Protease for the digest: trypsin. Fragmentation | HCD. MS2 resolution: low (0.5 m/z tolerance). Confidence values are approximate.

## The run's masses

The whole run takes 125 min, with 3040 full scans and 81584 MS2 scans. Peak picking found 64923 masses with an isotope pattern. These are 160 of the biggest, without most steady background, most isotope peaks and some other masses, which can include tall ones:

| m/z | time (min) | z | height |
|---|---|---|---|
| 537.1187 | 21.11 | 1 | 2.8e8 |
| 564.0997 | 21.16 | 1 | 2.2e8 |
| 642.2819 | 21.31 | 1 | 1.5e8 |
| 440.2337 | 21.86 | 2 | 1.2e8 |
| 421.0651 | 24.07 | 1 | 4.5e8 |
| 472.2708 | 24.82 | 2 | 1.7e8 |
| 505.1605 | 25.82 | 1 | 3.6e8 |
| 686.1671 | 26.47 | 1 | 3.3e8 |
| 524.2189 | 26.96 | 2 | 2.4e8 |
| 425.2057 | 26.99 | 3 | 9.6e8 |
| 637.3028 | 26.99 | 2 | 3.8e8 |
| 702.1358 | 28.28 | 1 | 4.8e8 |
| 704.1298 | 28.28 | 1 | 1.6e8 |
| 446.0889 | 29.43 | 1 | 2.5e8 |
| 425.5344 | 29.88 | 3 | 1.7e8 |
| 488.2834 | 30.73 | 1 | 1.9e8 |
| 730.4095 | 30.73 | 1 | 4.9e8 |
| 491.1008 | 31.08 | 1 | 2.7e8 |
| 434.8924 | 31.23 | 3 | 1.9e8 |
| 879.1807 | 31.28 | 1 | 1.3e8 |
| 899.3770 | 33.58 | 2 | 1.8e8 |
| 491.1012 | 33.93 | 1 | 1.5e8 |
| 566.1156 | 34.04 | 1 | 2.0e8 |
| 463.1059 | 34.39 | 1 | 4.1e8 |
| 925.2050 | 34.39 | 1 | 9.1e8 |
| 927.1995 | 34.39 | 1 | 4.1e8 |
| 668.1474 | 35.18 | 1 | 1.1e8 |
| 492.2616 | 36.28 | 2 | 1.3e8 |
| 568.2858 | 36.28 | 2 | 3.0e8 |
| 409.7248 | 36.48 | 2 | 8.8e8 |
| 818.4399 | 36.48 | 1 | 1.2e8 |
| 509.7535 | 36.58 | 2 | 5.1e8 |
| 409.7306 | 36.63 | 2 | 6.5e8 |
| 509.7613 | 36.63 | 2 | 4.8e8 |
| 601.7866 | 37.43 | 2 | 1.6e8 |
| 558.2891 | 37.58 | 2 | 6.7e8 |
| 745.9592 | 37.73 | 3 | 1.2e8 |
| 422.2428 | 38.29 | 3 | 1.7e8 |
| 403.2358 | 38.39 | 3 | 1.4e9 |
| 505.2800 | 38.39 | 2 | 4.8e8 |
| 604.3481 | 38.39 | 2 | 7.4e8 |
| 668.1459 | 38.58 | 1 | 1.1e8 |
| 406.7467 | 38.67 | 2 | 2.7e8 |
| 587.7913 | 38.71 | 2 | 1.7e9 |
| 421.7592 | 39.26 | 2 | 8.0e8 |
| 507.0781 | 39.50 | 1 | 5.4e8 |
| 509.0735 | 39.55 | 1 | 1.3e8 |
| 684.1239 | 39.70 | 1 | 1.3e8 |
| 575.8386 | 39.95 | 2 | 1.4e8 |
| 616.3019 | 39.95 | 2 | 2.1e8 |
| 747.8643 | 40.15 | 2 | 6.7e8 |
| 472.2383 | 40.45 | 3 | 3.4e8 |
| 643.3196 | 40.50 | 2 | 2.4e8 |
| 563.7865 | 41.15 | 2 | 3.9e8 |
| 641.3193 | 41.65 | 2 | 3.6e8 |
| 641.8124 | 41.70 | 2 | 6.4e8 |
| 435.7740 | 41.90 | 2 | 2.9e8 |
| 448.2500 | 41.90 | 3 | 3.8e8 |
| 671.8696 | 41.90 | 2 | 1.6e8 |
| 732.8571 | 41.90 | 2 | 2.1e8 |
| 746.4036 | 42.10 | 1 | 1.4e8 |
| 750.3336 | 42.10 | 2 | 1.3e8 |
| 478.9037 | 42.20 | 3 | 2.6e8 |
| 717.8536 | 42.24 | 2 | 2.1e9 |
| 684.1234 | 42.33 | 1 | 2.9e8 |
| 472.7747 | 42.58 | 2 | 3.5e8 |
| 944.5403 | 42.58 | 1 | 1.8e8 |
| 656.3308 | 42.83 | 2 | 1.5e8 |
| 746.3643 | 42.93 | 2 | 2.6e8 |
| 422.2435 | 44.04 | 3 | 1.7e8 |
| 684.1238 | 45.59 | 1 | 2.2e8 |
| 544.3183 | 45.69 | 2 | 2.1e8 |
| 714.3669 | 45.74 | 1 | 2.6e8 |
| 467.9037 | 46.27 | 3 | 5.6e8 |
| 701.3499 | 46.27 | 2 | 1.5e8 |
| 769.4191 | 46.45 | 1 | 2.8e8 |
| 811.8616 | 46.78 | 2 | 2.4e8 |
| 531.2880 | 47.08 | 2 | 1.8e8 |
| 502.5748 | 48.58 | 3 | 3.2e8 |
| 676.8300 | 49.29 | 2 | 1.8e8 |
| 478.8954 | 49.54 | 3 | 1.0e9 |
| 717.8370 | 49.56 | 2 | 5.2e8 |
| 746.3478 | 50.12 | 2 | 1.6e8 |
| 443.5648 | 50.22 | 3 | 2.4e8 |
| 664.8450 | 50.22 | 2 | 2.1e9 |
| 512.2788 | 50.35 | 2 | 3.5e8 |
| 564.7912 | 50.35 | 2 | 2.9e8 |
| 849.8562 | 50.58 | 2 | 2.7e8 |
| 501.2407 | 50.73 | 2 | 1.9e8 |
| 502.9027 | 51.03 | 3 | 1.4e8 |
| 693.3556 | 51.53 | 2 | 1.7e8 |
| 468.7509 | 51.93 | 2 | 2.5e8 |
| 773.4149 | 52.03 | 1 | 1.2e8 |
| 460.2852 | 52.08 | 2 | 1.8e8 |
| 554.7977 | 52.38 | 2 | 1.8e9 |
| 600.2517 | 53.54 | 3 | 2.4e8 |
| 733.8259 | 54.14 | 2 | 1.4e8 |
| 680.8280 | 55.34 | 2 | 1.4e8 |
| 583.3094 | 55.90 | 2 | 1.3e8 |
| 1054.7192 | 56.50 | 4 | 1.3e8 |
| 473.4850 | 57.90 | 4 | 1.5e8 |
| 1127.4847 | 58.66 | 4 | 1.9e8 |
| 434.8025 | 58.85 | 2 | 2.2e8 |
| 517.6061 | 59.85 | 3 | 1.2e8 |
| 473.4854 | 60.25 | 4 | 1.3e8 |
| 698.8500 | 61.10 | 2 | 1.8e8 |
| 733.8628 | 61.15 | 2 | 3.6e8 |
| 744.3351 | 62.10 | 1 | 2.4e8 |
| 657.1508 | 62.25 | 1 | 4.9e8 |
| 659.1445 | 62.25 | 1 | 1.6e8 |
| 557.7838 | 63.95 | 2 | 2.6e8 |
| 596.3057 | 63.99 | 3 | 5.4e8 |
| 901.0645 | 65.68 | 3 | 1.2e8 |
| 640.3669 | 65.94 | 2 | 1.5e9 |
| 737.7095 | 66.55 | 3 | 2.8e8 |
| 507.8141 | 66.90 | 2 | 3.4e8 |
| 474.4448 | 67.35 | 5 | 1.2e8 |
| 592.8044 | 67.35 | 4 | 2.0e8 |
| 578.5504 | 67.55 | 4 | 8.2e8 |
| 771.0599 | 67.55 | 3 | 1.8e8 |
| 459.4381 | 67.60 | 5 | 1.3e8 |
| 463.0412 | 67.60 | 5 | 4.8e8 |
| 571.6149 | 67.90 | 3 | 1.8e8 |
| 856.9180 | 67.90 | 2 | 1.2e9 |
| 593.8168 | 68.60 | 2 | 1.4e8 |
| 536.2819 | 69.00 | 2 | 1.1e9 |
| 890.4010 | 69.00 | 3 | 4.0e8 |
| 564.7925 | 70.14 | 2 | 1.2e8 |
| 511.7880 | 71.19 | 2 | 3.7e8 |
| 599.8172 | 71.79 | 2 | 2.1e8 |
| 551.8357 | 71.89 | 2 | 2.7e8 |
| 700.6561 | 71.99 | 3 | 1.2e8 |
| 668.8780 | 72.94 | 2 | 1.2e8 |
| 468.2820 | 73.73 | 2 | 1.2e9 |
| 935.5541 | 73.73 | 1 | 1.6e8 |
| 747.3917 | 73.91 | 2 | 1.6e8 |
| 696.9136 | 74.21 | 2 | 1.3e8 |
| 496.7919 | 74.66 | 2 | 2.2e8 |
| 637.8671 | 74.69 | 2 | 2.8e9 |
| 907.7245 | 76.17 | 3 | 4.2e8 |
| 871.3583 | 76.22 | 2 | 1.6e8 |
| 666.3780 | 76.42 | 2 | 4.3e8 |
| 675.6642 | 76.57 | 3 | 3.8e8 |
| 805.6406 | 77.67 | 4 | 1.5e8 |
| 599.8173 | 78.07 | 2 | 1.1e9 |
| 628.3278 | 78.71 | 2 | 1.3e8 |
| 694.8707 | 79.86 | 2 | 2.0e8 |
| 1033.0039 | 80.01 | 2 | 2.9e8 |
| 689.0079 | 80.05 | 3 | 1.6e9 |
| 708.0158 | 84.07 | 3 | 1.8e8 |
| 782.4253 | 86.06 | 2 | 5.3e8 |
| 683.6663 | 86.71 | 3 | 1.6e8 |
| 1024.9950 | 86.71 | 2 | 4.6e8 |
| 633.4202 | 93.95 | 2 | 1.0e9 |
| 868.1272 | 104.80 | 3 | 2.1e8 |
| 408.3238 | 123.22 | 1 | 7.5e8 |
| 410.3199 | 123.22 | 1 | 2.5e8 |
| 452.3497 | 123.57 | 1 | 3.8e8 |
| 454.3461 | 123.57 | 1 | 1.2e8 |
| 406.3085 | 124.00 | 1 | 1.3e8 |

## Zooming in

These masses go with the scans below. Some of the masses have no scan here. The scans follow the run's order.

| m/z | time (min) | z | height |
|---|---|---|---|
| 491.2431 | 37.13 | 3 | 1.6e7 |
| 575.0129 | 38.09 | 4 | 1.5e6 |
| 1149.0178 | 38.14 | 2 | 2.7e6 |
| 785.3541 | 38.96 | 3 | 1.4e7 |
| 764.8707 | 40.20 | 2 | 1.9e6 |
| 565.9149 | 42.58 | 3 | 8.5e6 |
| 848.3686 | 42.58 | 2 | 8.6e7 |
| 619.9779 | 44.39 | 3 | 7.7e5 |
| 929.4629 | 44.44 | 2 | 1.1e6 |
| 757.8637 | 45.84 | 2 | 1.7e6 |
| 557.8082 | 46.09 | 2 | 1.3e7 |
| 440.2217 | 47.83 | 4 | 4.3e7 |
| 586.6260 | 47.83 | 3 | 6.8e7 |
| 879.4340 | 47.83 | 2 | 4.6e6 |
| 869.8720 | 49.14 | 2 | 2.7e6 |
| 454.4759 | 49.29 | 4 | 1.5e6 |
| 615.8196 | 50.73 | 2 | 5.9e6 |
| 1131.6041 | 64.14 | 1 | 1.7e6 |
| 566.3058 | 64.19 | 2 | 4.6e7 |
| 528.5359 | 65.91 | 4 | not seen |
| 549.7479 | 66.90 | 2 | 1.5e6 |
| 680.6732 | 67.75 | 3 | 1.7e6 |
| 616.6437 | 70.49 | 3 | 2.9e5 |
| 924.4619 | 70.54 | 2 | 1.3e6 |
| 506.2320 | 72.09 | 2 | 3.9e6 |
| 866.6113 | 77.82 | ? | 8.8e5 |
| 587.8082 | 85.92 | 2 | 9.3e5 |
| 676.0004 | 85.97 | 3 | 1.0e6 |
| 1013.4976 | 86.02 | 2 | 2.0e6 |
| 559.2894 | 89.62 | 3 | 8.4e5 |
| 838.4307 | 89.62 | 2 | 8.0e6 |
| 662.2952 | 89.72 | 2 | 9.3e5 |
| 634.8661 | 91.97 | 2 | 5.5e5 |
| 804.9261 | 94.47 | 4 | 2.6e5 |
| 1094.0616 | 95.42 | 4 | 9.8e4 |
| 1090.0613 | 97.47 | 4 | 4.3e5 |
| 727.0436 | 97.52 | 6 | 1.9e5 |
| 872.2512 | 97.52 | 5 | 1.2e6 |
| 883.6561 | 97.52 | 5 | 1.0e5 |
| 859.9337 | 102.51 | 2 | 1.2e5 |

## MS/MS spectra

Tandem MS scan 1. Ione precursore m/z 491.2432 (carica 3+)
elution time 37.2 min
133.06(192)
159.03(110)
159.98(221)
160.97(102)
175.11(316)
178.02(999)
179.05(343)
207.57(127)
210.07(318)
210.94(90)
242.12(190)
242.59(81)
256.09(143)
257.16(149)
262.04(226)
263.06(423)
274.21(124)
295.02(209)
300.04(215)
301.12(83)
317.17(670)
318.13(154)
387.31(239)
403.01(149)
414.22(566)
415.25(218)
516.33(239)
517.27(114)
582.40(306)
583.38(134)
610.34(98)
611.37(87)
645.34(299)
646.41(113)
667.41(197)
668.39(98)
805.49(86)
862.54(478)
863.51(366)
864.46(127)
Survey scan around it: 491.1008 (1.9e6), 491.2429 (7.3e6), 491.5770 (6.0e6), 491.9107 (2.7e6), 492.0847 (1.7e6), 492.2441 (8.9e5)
ID: C[Carbamidomethyl]RPPVGC[Carbamidomethyl]EELVR [0.99]
Identified fragments:
a1 133.06
b2²⁺ 159.03
y1 175.11
b3²⁺ 207.57
y2-NH3 257.16
y2 274.21
b2-NH3 300.04
b2 317.17
y3 387.31
b3 or b7²⁺ 414.22
y4 516.33
a5 582.40
b5 610.34
y5 645.34
y5 M+1 646.41
b6 667.41
b6 M+1 668.39
y6 805.49
y7 862.54

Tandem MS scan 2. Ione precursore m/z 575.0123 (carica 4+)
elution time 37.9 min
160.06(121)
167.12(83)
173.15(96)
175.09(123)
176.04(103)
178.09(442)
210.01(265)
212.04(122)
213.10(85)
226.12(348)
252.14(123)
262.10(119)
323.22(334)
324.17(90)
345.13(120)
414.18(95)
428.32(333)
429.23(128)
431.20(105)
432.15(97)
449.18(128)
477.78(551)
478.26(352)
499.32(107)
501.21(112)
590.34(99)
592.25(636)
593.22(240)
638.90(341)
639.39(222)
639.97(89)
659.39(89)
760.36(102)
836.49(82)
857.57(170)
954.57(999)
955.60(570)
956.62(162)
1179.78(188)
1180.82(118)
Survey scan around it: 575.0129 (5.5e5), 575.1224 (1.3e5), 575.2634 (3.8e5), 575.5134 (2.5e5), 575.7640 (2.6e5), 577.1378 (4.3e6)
ID: C[Carbamidomethyl]PSSC[Carbamidomethyl]PATC[Carbamidomethyl]PPKPPTC[Carbamidomethyl]APGVR [0.99]
Identified fragments:
b3²⁺ 173.15
y1 175.09
b3 345.13
b4-H2O 414.18
y4 428.32
y4 M+1 429.23
y9²⁺ 477.78
y5 499.32
y11²⁺ 590.34
b5 592.25
b5 M+1 593.22
y12²⁺ 638.90
y6 659.39
y7 or b7 760.36
y8 857.57
y9 954.57
y9 M+1 955.60
y11 1179.78
y11 M+1 1180.82

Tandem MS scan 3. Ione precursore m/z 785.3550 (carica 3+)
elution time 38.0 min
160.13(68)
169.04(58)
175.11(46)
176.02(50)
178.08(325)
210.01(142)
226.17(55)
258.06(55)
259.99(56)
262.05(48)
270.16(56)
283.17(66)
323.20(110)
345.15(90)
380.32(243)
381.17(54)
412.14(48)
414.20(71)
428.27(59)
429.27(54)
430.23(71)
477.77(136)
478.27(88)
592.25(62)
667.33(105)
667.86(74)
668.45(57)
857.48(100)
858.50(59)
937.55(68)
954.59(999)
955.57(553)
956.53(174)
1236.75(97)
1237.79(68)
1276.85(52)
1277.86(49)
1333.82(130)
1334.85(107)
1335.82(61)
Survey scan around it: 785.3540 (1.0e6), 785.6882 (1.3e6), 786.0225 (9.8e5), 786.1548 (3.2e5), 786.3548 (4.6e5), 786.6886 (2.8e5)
Against scan 2, the neutral mass is about 57.02 Da heavier. Shared peaks include that scan's b3, b5, y1, y4, y8, y9 and y9²⁺. Shifted by that mass, divided by the ion's charge: scan 2's y11 to 1236.75, y12²⁺ to 667.33.
ID: C[Carbamidomethyl]PSSC[Carbamidomethyl]PATC[Carbamidomethyl]PPK[Carbamidomethyl]PPTC[Carbamidomethyl]APGVR [0.70] / other [0.30]
Identified fragments:
y1 175.11
b2 258.06
b3 345.15
b4-H2O 414.20
y4 428.27
y9²⁺ 477.77
b5 592.25
y12²⁺ 667.33
y8 857.48
y8 M+1 858.50
y9-NH3 937.55
y9 954.59
y9 M+1 955.57
y11 1236.75
y11 M+1 1237.79
y12 1333.82
y12 M+1 1334.85

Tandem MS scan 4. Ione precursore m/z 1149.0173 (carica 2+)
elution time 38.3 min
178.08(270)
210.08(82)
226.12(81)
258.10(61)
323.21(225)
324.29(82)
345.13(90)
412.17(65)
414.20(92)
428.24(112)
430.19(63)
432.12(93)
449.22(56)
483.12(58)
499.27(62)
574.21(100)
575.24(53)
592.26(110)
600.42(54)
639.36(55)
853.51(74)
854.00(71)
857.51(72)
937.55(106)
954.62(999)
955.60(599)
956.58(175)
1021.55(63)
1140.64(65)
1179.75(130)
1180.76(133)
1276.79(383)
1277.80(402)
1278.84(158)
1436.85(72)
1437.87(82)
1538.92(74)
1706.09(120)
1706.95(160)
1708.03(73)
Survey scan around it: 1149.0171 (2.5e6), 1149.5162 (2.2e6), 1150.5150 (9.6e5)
Same neutral mass as scan 2, at another charge and at about the same time. Recurring here: scan 2's b3, b5, y4, y5, y8, y9 and y11.
ID: C[Carbamidomethyl]PSSC[Carbamidomethyl]PATC[Carbamidomethyl]PPKPPTC[Carbamidomethyl]APGVR [0.99]
Identified fragments:
b2 258.10
b3 345.13
b4-H2O 414.20
y4 428.24
b4 432.12
y5 499.27
b5-H2O 574.21
b5 592.26
y16²⁺ 853.51
y8 857.51
y9-NH3 937.55
y9 954.62
y9 M+1 955.60
b9 1021.55
y11 1179.75
y12 1276.79
y13 1436.85
y16 1706.09

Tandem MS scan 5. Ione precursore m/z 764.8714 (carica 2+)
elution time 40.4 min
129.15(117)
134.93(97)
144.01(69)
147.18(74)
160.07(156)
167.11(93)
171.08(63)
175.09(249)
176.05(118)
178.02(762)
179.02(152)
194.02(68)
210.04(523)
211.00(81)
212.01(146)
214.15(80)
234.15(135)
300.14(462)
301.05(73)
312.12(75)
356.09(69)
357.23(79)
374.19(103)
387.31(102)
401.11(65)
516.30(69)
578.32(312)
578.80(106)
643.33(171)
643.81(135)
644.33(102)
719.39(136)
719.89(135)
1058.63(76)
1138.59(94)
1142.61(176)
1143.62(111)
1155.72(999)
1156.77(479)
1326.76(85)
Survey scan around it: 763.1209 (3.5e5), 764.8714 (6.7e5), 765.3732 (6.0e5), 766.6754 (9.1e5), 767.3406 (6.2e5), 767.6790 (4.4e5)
ID: [Carbamidomethyl]-C[Carbamidomethyl]RPPVGC[Carbamidomethyl]EELVR [0.35] / other [0.65]
Identified fragments:
y1 175.09
b2-H2O 356.09
b2-NH3 357.23
b2 374.19
y3 387.31
y4 516.30
y10²⁺ 578.32
y9 1058.63
y10-NH3 1138.59
b9 1142.61
b9 M+1 1143.62
y10 1155.72
y10 M+1 1156.77
a11 1326.76

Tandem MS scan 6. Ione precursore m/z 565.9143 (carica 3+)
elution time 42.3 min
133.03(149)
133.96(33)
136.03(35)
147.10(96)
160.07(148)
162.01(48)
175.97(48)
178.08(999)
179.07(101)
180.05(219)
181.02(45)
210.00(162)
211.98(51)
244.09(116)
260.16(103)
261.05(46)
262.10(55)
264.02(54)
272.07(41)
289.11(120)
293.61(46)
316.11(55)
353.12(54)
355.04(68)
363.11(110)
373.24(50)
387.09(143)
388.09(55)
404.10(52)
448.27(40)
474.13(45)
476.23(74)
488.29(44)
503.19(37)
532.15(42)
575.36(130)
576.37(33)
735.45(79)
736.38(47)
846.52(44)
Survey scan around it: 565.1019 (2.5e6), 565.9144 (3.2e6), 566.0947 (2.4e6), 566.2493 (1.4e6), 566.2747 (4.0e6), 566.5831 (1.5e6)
ID: DQC[Carbamidomethyl]QVDSQC[Carbamidomethyl]SDLLK [0.99]
Identified fragments:
y1 147.10
b2 244.09
y2 260.16
y3 373.24
b3-NH3 387.09
b3 404.10
y4 488.29
b4 532.15
y5 575.36
y5 M+1 576.37
y6 735.45
y6 M+1 736.38

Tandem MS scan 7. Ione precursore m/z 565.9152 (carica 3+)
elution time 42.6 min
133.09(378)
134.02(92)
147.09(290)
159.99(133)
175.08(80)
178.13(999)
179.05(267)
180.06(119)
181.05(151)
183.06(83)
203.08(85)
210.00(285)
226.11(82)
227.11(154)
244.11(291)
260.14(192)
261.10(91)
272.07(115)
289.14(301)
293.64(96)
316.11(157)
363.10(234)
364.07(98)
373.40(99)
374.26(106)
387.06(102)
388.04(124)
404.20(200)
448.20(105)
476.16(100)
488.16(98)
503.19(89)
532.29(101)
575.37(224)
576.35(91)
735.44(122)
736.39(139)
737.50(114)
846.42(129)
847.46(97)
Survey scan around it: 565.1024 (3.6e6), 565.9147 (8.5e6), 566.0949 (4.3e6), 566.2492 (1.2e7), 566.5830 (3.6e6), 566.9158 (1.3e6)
Same precursor as scan 6 and at about the same time. Shared peaks include that scan's b2, b3, b4, y1, y2, y3, y5 and y6.
ID: DQC[Carbamidomethyl]QVDSQC[Carbamidomethyl]SDLLK [0.99]
Identified fragments:
y1 147.09
b2-H2O 226.11
b2-NH3 227.11
b2 244.11
y2 260.14
y3 373.40
b3 404.20
b4 532.29
y5 575.37
y5 M+1 576.35
y6 735.44
y7-NH3 846.42

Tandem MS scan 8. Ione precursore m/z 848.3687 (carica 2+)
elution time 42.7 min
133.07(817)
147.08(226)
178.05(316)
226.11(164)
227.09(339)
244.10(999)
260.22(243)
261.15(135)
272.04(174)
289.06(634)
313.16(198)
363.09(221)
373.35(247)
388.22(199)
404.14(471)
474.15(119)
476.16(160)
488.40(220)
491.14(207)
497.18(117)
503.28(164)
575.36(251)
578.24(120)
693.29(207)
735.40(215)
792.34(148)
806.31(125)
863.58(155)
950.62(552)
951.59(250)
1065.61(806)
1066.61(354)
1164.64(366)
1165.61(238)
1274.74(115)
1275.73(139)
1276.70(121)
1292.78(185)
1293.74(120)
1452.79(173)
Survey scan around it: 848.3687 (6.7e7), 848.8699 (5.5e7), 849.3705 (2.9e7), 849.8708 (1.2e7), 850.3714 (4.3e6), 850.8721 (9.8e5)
The same neutral mass as scan 7, in a different charge state and at about the same time. Recurring here: scan 7's b2, b3, y1, y2, y3, y5 and y6.
ID: DQC[Carbamidomethyl]QVDSQC[Carbamidomethyl]SDLLK [0.99]
Identified fragments:
y1 147.08
b2-H2O 226.11
b2-NH3 227.09
b2 244.10
y2 260.22
y3 373.35
b3 404.14
y4 488.40
y5 575.36
y6 735.40
y7 863.58
y8 950.62
y8 M+1 951.59
y9 1065.61
y9 M+1 1066.61
y10 1164.64
y10 M+1 1165.61
y11-H2O 1274.74
y11-NH3 1275.73
y11-NH3 M+1 1276.70
y11 1292.78
y11 M+1 1293.74
y12 1452.79

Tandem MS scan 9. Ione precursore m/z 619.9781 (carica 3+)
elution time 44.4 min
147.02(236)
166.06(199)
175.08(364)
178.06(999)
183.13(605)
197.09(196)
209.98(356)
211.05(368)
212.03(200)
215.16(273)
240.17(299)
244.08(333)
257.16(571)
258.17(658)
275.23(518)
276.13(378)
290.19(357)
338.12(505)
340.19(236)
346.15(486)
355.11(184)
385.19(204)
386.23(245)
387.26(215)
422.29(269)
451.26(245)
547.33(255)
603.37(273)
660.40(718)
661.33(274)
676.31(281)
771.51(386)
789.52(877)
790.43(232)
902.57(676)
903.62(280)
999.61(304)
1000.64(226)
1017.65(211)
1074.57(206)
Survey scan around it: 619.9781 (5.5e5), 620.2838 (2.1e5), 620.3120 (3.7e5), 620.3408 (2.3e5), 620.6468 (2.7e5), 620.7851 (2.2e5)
ID: EIDQQSSAPLEGSLQQK [0.99]
Identified fragments:
y1 147.02
a2 215.16
y2-H2O 257.16
y2 275.23
b3-H2O 340.19
y3-H2O 385.19
y3-NH3 386.23
y5 603.37
y6 660.40
y6 M+1 661.33
y7 789.52
y7 M+1 790.43
y8 902.57
y8 M+1 903.62
y9 999.61
y9 M+1 1000.64

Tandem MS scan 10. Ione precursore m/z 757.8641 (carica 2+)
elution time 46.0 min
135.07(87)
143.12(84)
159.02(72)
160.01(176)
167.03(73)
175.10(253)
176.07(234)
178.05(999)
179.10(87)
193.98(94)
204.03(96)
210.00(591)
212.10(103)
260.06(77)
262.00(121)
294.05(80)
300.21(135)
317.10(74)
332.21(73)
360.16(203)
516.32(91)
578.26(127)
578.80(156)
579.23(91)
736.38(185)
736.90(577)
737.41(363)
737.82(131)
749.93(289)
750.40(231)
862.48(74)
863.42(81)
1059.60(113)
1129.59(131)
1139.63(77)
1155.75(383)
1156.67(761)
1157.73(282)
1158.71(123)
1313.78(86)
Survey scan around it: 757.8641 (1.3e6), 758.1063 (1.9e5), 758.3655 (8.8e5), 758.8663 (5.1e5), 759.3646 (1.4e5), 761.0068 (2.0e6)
ID: [Carbamyl]-C[Carbamidomethyl]RPPVGC[Carbamidomethyl]EELVR [0.40] / other [0.60]
Identified fragments:
y1 175.10
b1 204.03
a2 332.21
b2 360.16
y4 516.32
y10²⁺ 578.26
y7 862.48
y10 1155.75

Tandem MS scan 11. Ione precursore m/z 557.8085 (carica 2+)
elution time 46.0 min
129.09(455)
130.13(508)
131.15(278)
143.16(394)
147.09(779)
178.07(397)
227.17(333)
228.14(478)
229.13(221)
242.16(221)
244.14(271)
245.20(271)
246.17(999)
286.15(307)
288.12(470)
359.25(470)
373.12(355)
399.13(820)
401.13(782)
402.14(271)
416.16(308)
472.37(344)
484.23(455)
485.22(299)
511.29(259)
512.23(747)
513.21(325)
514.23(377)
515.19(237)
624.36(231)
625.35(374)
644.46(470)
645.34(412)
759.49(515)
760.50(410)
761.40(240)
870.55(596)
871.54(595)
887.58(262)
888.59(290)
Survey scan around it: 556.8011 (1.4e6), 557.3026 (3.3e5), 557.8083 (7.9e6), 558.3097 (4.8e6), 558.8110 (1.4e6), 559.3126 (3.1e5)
ID: GGIQDGDIIVK [0.99]
Identified fragments:
y1-H2O 129.09
y1 147.09
b3 228.14
y2 246.17
y3 359.25
y4 472.37
b6-NH3 511.29
y6 644.46
y7 759.49
y8 887.58

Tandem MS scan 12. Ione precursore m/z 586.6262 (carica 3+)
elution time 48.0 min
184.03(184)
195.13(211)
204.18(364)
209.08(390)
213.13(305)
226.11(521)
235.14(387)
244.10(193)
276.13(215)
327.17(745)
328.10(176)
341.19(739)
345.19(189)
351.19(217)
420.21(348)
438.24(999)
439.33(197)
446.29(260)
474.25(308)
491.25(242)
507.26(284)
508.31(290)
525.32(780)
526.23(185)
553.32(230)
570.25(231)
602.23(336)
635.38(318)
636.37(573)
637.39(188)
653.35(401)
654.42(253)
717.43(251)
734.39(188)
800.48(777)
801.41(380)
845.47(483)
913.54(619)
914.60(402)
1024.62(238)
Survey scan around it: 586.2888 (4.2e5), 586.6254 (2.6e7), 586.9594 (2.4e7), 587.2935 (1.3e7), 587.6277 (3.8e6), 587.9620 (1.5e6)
ID: DKPDNFQLFQSPHGK [0.99]
Identified fragments:
y2 204.18
b2-H2O 226.11
b2 244.10
y6²⁺ 327.17
y3 or b3 341.19
y4-H2O 420.21
y4 438.24
y4 M+1 439.33
y5-H2O 507.26
y5-NH3 508.31
y5 525.32
y5 M+1 526.23
b9²⁺ or b5-NH3 553.32
b5 570.25
y6-NH3 636.37
y6-NH3 M+1 637.39
y6 653.35
b6 717.43
y7 800.48
y7 M+1 801.41
b7 845.47
y8 913.54
y8 M+1 914.60

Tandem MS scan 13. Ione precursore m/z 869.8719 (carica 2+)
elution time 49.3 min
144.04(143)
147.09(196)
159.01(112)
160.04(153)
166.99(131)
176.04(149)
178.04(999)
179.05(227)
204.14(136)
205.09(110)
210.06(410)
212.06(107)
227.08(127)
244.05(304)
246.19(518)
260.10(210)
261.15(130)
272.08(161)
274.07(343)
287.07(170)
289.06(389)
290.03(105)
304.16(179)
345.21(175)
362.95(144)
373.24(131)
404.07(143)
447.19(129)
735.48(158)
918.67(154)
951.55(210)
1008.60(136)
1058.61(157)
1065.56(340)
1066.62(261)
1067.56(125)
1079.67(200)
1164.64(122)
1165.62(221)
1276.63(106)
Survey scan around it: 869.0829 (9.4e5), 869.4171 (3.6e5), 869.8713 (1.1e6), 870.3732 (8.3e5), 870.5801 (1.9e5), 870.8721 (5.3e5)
ID: [Carbamyl]-DQC[Carbamidomethyl]QVDSQC[Carbamidomethyl]SDLLK [0.40] / other [0.60]
Identified fragments:
y1 147.09
b1 159.01
y2 260.10
b2 287.07
y3 373.24
b3 447.19
y6 735.48
y9 1065.56
y9 M+1 1066.62
y10 1164.64

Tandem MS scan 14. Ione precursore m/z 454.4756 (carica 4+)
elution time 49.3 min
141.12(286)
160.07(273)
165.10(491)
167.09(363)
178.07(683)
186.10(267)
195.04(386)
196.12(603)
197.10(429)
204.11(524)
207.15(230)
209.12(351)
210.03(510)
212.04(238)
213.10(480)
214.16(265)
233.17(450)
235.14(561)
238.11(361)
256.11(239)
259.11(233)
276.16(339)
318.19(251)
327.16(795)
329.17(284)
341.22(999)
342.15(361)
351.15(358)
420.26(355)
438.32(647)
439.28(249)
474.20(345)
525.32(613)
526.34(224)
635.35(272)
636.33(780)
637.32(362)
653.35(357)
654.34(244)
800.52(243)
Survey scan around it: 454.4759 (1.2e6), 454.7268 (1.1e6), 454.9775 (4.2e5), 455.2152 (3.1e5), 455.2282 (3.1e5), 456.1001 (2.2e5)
ID: [Carbamidomethyl]-DKPDNFQLFQSPHGK [0.35] / other [0.65]
Identified fragments:
y2-H2O 186.10
y2 204.11
y6²⁺ 327.16
y3 341.22
y4-H2O 420.26
y4 438.32
y4 M+1 439.28
y5 525.32
y5 M+1 526.34
y6-H2O 635.35
y6 653.35
y7 800.52

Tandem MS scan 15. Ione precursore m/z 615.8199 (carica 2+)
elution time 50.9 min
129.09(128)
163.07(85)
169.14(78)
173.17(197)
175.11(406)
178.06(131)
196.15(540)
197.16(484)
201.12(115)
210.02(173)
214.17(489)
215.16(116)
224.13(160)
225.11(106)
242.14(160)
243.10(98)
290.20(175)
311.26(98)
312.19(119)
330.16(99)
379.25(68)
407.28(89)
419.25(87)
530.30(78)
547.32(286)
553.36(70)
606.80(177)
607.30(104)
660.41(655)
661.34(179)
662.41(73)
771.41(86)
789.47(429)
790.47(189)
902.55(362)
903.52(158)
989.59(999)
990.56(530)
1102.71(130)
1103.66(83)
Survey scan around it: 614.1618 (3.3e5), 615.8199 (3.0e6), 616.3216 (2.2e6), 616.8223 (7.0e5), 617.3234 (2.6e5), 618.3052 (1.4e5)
ID: QLSLELQEDR [0.99]
Identified fragments:
y1 175.11
a2 214.17
b2-H2O 224.13
b2 242.14
y2 290.20
b3-H2O 311.26
b3-NH3 312.19
y3 419.25
y4-NH3 530.30
y4 547.32
b5-H2O 553.36
p-H2O²⁺ 606.80
y5 660.41
y5 M+1 661.34
y6-H2O 771.41
y6 789.47
y6 M+1 790.47
y7 902.55
y7 M+1 903.52
y8 989.59
y8 M+1 990.56
y9 1102.71
y9 M+1 1103.66

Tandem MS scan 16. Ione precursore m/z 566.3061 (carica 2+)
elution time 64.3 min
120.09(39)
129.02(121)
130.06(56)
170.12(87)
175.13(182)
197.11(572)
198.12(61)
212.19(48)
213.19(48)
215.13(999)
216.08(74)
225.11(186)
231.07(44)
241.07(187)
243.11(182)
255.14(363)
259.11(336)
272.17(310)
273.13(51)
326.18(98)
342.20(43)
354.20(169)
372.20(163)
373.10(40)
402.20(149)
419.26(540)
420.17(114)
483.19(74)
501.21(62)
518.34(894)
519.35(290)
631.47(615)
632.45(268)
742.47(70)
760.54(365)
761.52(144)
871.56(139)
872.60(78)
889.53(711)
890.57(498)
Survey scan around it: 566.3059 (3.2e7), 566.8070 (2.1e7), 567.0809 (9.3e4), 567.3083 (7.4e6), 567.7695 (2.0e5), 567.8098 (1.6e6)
ID: EIEEIVFPR [0.99]
Identified fragments:
imm(F) 120.09
y1 175.13
a2 215.13
b2-H2O 225.11
b2 243.11
y2-NH3 255.14
y2 272.17
b3-H2O 354.20
b3 372.20
b3 M+1 373.10
y3-NH3 402.20
y3 419.26
y3 M+1 420.17
b4-H2O 483.19
b4 501.21
y4 518.34
y4 M+1 519.35
y5 631.47
y5 M+1 632.45
y6-H2O 742.47
y6 760.54
y6 M+1 761.52
y7-H2O 871.56
y7-H2O M+1 872.60
y7 889.53
y7 M+1 890.57

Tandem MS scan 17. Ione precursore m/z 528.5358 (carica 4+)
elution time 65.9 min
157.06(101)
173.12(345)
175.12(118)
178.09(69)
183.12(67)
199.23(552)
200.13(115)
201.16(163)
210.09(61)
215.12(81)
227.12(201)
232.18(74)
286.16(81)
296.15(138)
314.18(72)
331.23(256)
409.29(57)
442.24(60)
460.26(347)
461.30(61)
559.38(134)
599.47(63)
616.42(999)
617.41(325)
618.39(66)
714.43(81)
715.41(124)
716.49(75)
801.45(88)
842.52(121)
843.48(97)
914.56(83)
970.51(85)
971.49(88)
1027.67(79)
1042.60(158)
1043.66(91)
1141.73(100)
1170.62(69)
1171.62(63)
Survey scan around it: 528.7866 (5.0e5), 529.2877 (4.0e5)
ID: LLSIYNEHGIQQVGVEVGR [0.99]
Identified fragments:
y1 175.12
a2 199.23
y2-NH3 215.12
b2 227.12
y2 232.18
a3 286.16
b3-H2O or b5²⁺ 296.15
y3 331.23
b4-H2O 409.29
y4-H2O 442.24
y4 460.26
y4 M+1 461.30
y5 559.38
y6-NH3 599.47
y6 616.42
y6 M+1 617.41
y7 715.41
y7 M+1 716.49
b8 970.51
y9 971.49
b9 1027.67
y11 1141.73

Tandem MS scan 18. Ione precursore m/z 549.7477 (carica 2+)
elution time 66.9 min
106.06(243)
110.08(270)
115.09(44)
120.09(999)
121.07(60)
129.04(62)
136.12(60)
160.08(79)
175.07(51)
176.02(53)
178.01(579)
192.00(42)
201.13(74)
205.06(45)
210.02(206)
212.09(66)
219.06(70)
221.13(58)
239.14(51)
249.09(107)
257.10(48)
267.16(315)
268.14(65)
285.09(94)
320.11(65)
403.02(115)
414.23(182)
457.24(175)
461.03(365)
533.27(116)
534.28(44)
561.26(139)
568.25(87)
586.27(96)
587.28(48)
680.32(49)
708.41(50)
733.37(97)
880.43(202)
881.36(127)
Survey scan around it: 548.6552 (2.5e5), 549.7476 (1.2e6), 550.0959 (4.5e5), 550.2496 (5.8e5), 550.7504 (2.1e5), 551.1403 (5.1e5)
ID: FFEHFGDLS [0.99]
Identified fragments:
y1 106.06
imm(H) 110.08
y2-H2O 201.13
y2 219.06
a2 267.16
y7²⁺ 403.02
a4 533.27
b4 561.26
a5 680.32
b5 708.41
b7 880.43
b7 M+1 881.36

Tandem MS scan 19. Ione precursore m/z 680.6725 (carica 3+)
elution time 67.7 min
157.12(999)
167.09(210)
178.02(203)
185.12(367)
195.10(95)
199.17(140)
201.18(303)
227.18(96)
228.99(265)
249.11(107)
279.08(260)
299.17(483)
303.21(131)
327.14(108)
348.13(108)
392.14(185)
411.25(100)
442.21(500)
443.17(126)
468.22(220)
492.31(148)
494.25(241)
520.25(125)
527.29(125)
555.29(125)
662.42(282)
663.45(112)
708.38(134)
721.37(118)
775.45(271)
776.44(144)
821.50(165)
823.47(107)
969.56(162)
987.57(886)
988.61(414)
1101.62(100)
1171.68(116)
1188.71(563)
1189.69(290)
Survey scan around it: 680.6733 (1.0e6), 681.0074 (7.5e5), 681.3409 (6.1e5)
ID: ALYYDLISNPDIH[Carbamidomethyl]GTYK [0.75] / other [0.25]
Identified fragments:
a2 157.12
b2-H2O 167.09
b2 185.12
b3 348.13
y3 411.25
y4 468.22
y8²⁺ 494.25
b9²⁺ 527.29
y5 662.42
y5 M+1 663.45
b6-H2O 721.37
y6 775.45
y6 M+1 776.44
y8-H2O 969.56
y8 987.57
y8 M+1 988.61
y9 1101.62
y10 1188.71
y10 M+1 1189.69

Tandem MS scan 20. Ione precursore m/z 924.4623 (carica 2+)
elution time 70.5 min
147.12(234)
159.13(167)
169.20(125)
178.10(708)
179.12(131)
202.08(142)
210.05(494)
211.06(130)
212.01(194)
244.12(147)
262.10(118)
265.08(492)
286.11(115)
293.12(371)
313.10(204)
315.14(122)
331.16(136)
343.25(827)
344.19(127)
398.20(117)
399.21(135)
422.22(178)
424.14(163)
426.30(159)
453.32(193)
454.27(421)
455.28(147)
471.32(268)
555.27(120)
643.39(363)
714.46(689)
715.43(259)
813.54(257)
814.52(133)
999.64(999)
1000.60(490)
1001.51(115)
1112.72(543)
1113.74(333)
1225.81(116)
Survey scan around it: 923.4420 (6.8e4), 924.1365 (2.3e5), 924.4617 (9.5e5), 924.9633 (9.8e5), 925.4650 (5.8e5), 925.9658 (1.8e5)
ID: YEENSLIWVAGDQPVK [0.99]
Identified fragments:
y1 147.12
imm(W) 159.13
a2 265.08
b2 293.12
y3 343.25
b3 422.22
y4-H2O 453.32
y4-NH3 454.27
y4-NH3 M+1 455.28
y4 471.32
y6 643.39
y7 714.46
y7 M+1 715.43
y8 813.54
y8 M+1 814.52
y9 999.64
y9 M+1 1000.60
y10 1112.72
y10 M+1 1113.74
y11 1225.81

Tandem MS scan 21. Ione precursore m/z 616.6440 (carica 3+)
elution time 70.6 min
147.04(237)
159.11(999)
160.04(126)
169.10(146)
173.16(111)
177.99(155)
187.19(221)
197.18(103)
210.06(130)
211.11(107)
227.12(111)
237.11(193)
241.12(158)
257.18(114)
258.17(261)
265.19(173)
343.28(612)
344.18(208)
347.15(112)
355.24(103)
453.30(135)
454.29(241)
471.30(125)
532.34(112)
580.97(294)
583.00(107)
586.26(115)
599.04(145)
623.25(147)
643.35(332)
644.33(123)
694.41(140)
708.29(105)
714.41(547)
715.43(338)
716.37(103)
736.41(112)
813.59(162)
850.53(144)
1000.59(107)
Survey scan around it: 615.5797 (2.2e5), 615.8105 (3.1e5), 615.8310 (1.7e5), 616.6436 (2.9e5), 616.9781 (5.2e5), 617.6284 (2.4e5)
Same neutral mass as scan 20, at another charge and at about the same time. The peaks in common include scan 20's y1, y3, y4, y6, y7 and y8.
ID: YEENSLIWVAGDQPVK [0.99]
Identified fragments:
y1 147.04
imm(W) 159.11
a2 265.19
y3 343.28
y4-H2O 453.30
y4-NH3 454.29
y4 471.30
y5 586.26
b5 623.25
y6 643.35
y6 M+1 644.33
a6 708.29
y7 714.41
b6 736.41
y8 813.59

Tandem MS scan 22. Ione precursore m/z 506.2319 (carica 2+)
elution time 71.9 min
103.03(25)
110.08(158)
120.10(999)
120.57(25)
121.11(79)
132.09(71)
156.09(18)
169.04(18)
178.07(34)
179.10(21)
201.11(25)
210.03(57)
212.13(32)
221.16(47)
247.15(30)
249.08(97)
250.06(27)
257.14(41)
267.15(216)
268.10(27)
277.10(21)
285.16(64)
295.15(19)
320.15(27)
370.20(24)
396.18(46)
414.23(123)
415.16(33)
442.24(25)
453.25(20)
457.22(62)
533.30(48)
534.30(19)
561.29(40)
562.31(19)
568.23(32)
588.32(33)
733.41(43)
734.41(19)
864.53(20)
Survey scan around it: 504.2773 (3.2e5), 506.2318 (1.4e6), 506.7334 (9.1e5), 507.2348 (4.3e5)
ID: FFEHFGDL [0.85] / other [0.15]
Identified fragments:
imm(H) 110.08
y1 132.09
y2 247.15
a2 267.15
b2-H2O 277.10
b2 295.15
a3 396.18
a4 533.30
b4 561.29
b4 M+1 562.31
y5 588.32
y7 864.53

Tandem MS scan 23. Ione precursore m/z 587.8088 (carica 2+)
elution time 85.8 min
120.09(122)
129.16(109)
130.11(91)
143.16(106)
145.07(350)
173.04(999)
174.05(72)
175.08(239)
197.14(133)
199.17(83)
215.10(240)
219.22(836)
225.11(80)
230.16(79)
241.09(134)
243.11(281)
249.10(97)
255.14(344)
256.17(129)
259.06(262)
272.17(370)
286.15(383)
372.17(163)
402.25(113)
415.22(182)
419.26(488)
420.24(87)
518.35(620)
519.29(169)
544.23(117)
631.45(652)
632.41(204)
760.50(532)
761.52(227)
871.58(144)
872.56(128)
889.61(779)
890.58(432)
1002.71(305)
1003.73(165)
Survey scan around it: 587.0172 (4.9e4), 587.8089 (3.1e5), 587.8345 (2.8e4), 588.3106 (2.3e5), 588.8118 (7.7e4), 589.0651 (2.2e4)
Relative to scan 16, the neutral mass is about 43.01 Da heavier. Shared peaks include that scan's y1, y2, y3, y4, y5, y6 and y7. Moved by the same mass: that scan's b2 to 286.15, b3 to 415.22, b4 to 544.23.
ID: [Carbamyl]-EIEEIVFPR [0.90]
Identified fragments:
imm(F) 120.09
a1 145.07
b1 173.04
y1 175.08
y2-NH3 255.14
y2 272.17
b2 286.15
y3-NH3 402.25
b3 415.22
y3 419.26
y3 M+1 420.24
y4 518.35
y4 M+1 519.29
b4 544.23
y5 631.45
y5 M+1 632.41
y6 760.50
y6 M+1 761.52
y7-H2O 871.58
y7 889.61
y7 M+1 890.58
y8 1002.71
y8 M+1 1003.73

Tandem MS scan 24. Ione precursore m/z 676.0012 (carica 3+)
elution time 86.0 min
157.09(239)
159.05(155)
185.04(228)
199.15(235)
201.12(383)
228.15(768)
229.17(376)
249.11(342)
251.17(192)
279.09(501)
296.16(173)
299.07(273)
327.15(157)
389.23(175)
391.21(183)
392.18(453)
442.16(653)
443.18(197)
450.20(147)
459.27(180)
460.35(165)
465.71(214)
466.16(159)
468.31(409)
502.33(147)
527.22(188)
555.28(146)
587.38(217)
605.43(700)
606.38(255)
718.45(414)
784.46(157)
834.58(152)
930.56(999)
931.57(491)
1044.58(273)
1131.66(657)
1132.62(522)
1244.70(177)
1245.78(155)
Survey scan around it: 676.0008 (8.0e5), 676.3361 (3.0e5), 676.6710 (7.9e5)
ID: [Carbamyl]-ALYYDLISNPDIHGTYK [0.85] / other [0.15]
Identified fragments:
b2 228.15
b3 391.21
y4-H2O 450.20
y8²⁺ 465.71
y4 468.31
y5-H2O 587.38
y5 605.43
y5 M+1 606.38
y6 718.45
y8 930.56
y8 M+1 931.57
y9 1044.58
y10 1131.66
y10 M+1 1132.62
y11 1244.70
y11 M+1 1245.78

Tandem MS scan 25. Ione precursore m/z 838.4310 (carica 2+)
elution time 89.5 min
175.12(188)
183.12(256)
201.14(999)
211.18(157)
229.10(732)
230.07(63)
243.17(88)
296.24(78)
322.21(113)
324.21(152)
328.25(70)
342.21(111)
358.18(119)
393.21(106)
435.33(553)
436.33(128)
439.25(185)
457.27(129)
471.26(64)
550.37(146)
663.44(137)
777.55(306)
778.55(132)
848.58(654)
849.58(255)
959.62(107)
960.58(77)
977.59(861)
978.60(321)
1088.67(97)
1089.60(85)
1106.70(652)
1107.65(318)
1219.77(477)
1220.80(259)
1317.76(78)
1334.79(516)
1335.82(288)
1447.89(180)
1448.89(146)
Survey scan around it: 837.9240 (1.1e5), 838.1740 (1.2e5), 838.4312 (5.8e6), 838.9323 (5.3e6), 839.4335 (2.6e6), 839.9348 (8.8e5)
ID: EVLDLEEANLDLFR [0.99]
Identified fragments:
y1 175.12
a2 201.14
b2-H2O 211.18
b2 229.10
y2 322.21
b3-H2O 324.21
b3 342.21
y3 435.33
y3 M+1 436.33
b4-H2O 439.25
b4 457.27
y4 550.37
y5 663.44
y6 777.55
y6 M+1 778.55
y7 848.58
y7 M+1 849.58
y8-H2O 959.62
y8 977.59
y8 M+1 978.60
y9-H2O 1088.67
y9 1106.70
y9 M+1 1107.65
y10 1219.77
y10 M+1 1220.80
y11-NH3 1317.76
y11 1334.79
y11 M+1 1335.82
y12 1447.89
y12 M+1 1448.89

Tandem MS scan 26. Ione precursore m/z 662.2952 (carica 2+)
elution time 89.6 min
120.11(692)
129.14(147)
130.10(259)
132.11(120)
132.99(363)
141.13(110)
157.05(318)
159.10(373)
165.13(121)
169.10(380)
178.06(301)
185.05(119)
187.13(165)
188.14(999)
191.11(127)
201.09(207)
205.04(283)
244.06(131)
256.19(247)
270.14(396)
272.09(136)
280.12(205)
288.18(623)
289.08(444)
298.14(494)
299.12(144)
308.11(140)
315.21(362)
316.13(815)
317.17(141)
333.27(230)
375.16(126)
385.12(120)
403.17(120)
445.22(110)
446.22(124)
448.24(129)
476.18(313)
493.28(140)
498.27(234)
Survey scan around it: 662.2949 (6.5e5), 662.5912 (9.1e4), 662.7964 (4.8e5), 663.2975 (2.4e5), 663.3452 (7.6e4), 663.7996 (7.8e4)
ID: EWISPAFC[Carbamidomethyl]QW [0.70] / other [0.30]
Identified fragments:
imm(F) 120.11
imm(W) 159.10
y1-H2O 187.13
y1 205.04
a2 288.18
b2-H2O 298.14
y2-H2O 315.21
b2 316.13
y2 333.27
y3 493.28
b4-H2O 498.27

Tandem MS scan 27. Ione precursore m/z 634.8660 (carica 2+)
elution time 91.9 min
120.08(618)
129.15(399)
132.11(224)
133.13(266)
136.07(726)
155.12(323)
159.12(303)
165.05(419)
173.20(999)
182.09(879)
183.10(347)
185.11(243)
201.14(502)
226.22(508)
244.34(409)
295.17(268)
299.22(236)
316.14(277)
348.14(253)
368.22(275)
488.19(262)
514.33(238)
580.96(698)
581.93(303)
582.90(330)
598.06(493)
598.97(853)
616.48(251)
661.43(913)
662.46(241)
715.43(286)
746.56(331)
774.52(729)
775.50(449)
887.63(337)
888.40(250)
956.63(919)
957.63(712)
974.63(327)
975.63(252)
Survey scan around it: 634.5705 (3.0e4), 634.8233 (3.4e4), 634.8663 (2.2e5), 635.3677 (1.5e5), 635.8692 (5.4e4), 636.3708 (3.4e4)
ID: KGIQSFLLSIY [0.99]
Identified fragments:
imm(F) 120.08
imm(Y) 136.07
y1 182.09
y2 295.17
b3 299.22
b5 514.33
b6 661.43
b6 M+1 662.46
b7 774.52
b7 M+1 775.50
b8 887.63
b9-H2O 956.63
b9-H2O M+1 957.63
b9 974.63
b9 M+1 975.63

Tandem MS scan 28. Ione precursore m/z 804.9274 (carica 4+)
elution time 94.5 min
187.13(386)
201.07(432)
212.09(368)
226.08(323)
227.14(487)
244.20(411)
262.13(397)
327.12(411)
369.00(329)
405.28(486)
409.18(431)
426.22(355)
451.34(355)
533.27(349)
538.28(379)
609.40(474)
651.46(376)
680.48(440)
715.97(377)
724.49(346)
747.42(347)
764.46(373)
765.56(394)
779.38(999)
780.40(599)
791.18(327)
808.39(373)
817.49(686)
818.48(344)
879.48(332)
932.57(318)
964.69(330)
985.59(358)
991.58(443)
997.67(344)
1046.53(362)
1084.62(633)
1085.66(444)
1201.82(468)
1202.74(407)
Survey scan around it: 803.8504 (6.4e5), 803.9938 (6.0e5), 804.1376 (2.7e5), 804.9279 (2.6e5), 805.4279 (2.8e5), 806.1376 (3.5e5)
ID: LLSHSLLVTLAC[Carbamidomethyl]HLPNDFTPAVHASLDKF [0.99]
Identified fragments:
b2 227.14
y3 409.18
b4 451.34
b5 538.28
y5 609.40
b6 651.46
y6 680.48
b7 764.46
y7 817.49
y7 M+1 818.48
b9 964.69
y27³⁺ 997.67
y10 1084.62
y10 M+1 1085.66

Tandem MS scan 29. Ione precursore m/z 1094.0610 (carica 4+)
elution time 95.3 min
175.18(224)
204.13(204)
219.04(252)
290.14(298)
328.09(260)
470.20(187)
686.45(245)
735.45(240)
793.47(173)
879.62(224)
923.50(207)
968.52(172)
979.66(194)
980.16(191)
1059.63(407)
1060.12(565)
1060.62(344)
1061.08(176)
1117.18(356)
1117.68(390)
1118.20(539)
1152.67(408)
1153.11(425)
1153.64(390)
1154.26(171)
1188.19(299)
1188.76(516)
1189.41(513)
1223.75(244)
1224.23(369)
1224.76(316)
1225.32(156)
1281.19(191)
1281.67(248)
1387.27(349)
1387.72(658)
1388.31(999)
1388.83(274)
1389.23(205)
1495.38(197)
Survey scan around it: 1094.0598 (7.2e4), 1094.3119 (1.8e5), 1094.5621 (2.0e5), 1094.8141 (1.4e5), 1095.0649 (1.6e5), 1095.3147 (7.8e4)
ID: AM[Oxidation]AVLTDHPYASLTLPDDAAADC[Carbamidomethyl]LFLRPGQPGLPPFLLHR [0.90]
Identified fragments:
y1 175.18
b2 219.04
b3 290.14
y7 879.62
y16²⁺ 923.50
y17²⁺ 979.66
y18²⁺ 1059.63
y19²⁺ 1117.18
y20²⁺ 1153.11
y21²⁺ 1188.19
y22²⁺ 1223.75
y23²⁺ 1281.67
y25²⁺ 1387.27

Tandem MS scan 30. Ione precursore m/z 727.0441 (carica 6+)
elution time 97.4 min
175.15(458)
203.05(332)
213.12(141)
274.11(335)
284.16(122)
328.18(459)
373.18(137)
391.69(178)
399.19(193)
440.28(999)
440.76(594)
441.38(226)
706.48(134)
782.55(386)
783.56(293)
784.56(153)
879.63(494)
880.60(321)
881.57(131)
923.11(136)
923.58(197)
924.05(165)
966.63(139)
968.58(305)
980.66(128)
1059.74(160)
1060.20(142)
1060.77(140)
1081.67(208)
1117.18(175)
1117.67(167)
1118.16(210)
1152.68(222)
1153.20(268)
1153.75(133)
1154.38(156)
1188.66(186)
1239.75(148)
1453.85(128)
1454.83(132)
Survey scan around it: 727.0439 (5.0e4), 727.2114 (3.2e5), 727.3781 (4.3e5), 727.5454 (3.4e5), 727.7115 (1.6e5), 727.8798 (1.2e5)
Against scan 29, the neutral mass is about 15.99 Da lighter. Recurring here: that scan's y1, y7, y16²⁺ and y18²⁺. Shifted by that mass: that scan's b2 to 203.05, b3 to 274.11.
ID: AMAVLTDHPYASLTLPDDAAADC[Carbamidomethyl]LFLRPGQPGLPPFLLHR [0.90]
Identified fragments:
y1 175.15
b2 203.05
y3²⁺ 213.12
b3 274.11
b4 373.18
y6²⁺ 391.69
y7²⁺ 440.28
y6 782.55
y7 879.63
y7 M+1 880.60
y16²⁺ 923.11
y18²⁺ 1059.74
y20²⁺ or b11-H2O 1152.68
b12-H2O 1239.75
b14-H2O 1453.85

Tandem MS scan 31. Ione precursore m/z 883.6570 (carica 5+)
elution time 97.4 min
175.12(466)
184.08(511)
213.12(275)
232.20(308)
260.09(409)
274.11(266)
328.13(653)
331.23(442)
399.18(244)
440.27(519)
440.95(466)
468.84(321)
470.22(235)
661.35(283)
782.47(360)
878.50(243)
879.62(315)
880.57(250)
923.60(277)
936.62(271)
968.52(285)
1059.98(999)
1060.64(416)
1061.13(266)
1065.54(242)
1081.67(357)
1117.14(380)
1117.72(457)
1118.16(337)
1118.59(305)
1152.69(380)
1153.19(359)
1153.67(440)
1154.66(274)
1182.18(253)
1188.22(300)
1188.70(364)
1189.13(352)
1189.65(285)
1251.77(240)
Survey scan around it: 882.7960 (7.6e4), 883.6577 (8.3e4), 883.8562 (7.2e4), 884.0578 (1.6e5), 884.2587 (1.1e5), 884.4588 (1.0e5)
ID: unassigned

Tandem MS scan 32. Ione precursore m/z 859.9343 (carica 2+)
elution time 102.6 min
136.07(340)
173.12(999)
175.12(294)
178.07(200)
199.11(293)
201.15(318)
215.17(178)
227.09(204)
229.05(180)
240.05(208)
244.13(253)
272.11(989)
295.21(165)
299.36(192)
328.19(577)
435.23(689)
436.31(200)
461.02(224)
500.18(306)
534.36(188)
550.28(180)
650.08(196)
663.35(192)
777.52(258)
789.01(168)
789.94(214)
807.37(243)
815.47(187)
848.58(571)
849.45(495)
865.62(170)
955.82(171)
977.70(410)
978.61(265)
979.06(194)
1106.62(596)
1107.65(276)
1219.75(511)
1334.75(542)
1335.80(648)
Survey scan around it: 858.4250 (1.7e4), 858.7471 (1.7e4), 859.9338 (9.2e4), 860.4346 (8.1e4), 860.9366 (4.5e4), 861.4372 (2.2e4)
Against scan 25, this peptide measures about 43.01 Da heavier. Shared peaks include scan 25's y4, y5, y6, y7, y8, y9, y10 and y11. Moved by the same mass: that scan's b2 to 272.11, b4 to 500.18.
ID: [Carbamyl]-EVLDLEEANLDLFR [0.85] / other [0.15]
Identified fragments:
b1 173.12
y1 175.12
a2 244.13
b2 272.11
y3 435.23
y3 M+1 436.31
b4 500.18
y4 550.28
y5 663.35
y6 777.52
y7 848.58
y8 977.70
y8 M+1 978.61
y9 1106.62
y9 M+1 1107.65
y10 1219.75
y11 1334.75

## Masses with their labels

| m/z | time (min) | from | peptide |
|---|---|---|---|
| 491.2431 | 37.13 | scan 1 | C[Carbamidomethyl]RPPVGC[Carbamidomethyl]EELVR |
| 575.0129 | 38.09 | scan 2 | C[Carbamidomethyl]PSSC[Carbamidomethyl]PATC[Carbamidomethyl]PPKPPTC[Carbamidomethyl]APGVR |
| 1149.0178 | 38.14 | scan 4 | C[Carbamidomethyl]PSSC[Carbamidomethyl]PATC[Carbamidomethyl]PPKPPTC[Carbamidomethyl]APGVR |
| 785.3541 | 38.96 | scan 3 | C[Carbamidomethyl]PSSC[Carbamidomethyl]PATC[Carbamidomethyl]PPK[Carbamidomethyl]PPTC[Carbamidomethyl]APGVR (uncertain) |
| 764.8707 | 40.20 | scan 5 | [Carbamidomethyl]-C[Carbamidomethyl]RPPVGC[Carbamidomethyl]EELVR (only a guess) |
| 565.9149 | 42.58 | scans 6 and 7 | DQC[Carbamidomethyl]QVDSQC[Carbamidomethyl]SDLLK |
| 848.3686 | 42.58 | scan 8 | DQC[Carbamidomethyl]QVDSQC[Carbamidomethyl]SDLLK |
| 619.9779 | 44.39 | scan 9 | EIDQQSSAPLEGSLQQK |
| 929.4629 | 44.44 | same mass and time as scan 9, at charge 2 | EIDQQSSAPLEGSLQQK |
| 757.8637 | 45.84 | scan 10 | [Carbamyl]-C[Carbamidomethyl]RPPVGC[Carbamidomethyl]EELVR (only a guess) |
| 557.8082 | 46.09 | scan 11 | GGIQDGDIIVK |
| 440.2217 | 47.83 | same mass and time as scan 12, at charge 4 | DKPDNFQLFQSPHGK |
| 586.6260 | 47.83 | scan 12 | DKPDNFQLFQSPHGK |
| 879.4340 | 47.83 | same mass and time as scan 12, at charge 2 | DKPDNFQLFQSPHGK |
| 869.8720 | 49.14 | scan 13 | [Carbamyl]-DQC[Carbamidomethyl]QVDSQC[Carbamidomethyl]SDLLK (only a guess) |
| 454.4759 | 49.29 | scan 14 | [Carbamidomethyl]-DKPDNFQLFQSPHGK (only a guess) |
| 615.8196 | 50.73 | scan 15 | QLSLELQEDR |
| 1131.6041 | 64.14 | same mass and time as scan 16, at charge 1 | EIEEIVFPR |
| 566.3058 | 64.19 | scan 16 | EIEEIVFPR |
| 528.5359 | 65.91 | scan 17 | LLSIYNEHGIQQVGVEVGR |
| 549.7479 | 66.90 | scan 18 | FFEHFGDLS |
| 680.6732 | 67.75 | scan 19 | ALYYDLISNPDIH[Carbamidomethyl]GTYK (uncertain) |
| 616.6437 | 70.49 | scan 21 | YEENSLIWVAGDQPVK |
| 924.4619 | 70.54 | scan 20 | YEENSLIWVAGDQPVK |
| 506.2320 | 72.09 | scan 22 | FFEHFGDL |
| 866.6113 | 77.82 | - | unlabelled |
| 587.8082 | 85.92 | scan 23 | [Carbamyl]-EIEEIVFPR |
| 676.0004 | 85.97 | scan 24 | [Carbamyl]-ALYYDLISNPDIHGTYK |
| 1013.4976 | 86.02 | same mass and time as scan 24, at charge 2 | [Carbamyl]-ALYYDLISNPDIHGTYK |
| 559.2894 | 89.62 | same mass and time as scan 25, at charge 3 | EVLDLEEANLDLFR |
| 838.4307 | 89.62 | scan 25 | EVLDLEEANLDLFR |
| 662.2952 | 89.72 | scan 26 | EWISPAFC[Carbamidomethyl]QW (uncertain) |
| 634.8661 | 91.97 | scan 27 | KGIQSFLLSIY |
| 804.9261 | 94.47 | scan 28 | LLSHSLLVTLAC[Carbamidomethyl]HLPNDFTPAVHASLDKF |
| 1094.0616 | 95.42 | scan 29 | AM[Oxidation]AVLTDHPYASLTLPDDAAADC[Carbamidomethyl]LFLRPGQPGLPPFLLHR |
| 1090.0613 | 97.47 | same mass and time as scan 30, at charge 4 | AMAVLTDHPYASLTLPDDAAADC[Carbamidomethyl]LFLRPGQPGLPPFLLHR |
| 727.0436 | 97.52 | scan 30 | AMAVLTDHPYASLTLPDDAAADC[Carbamidomethyl]LFLRPGQPGLPPFLLHR |
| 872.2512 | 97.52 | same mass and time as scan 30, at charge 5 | AMAVLTDHPYASLTLPDDAAADC[Carbamidomethyl]LFLRPGQPGLPPFLLHR |
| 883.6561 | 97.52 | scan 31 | unlabelled |
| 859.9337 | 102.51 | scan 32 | [Carbamyl]-EVLDLEEANLDLFR |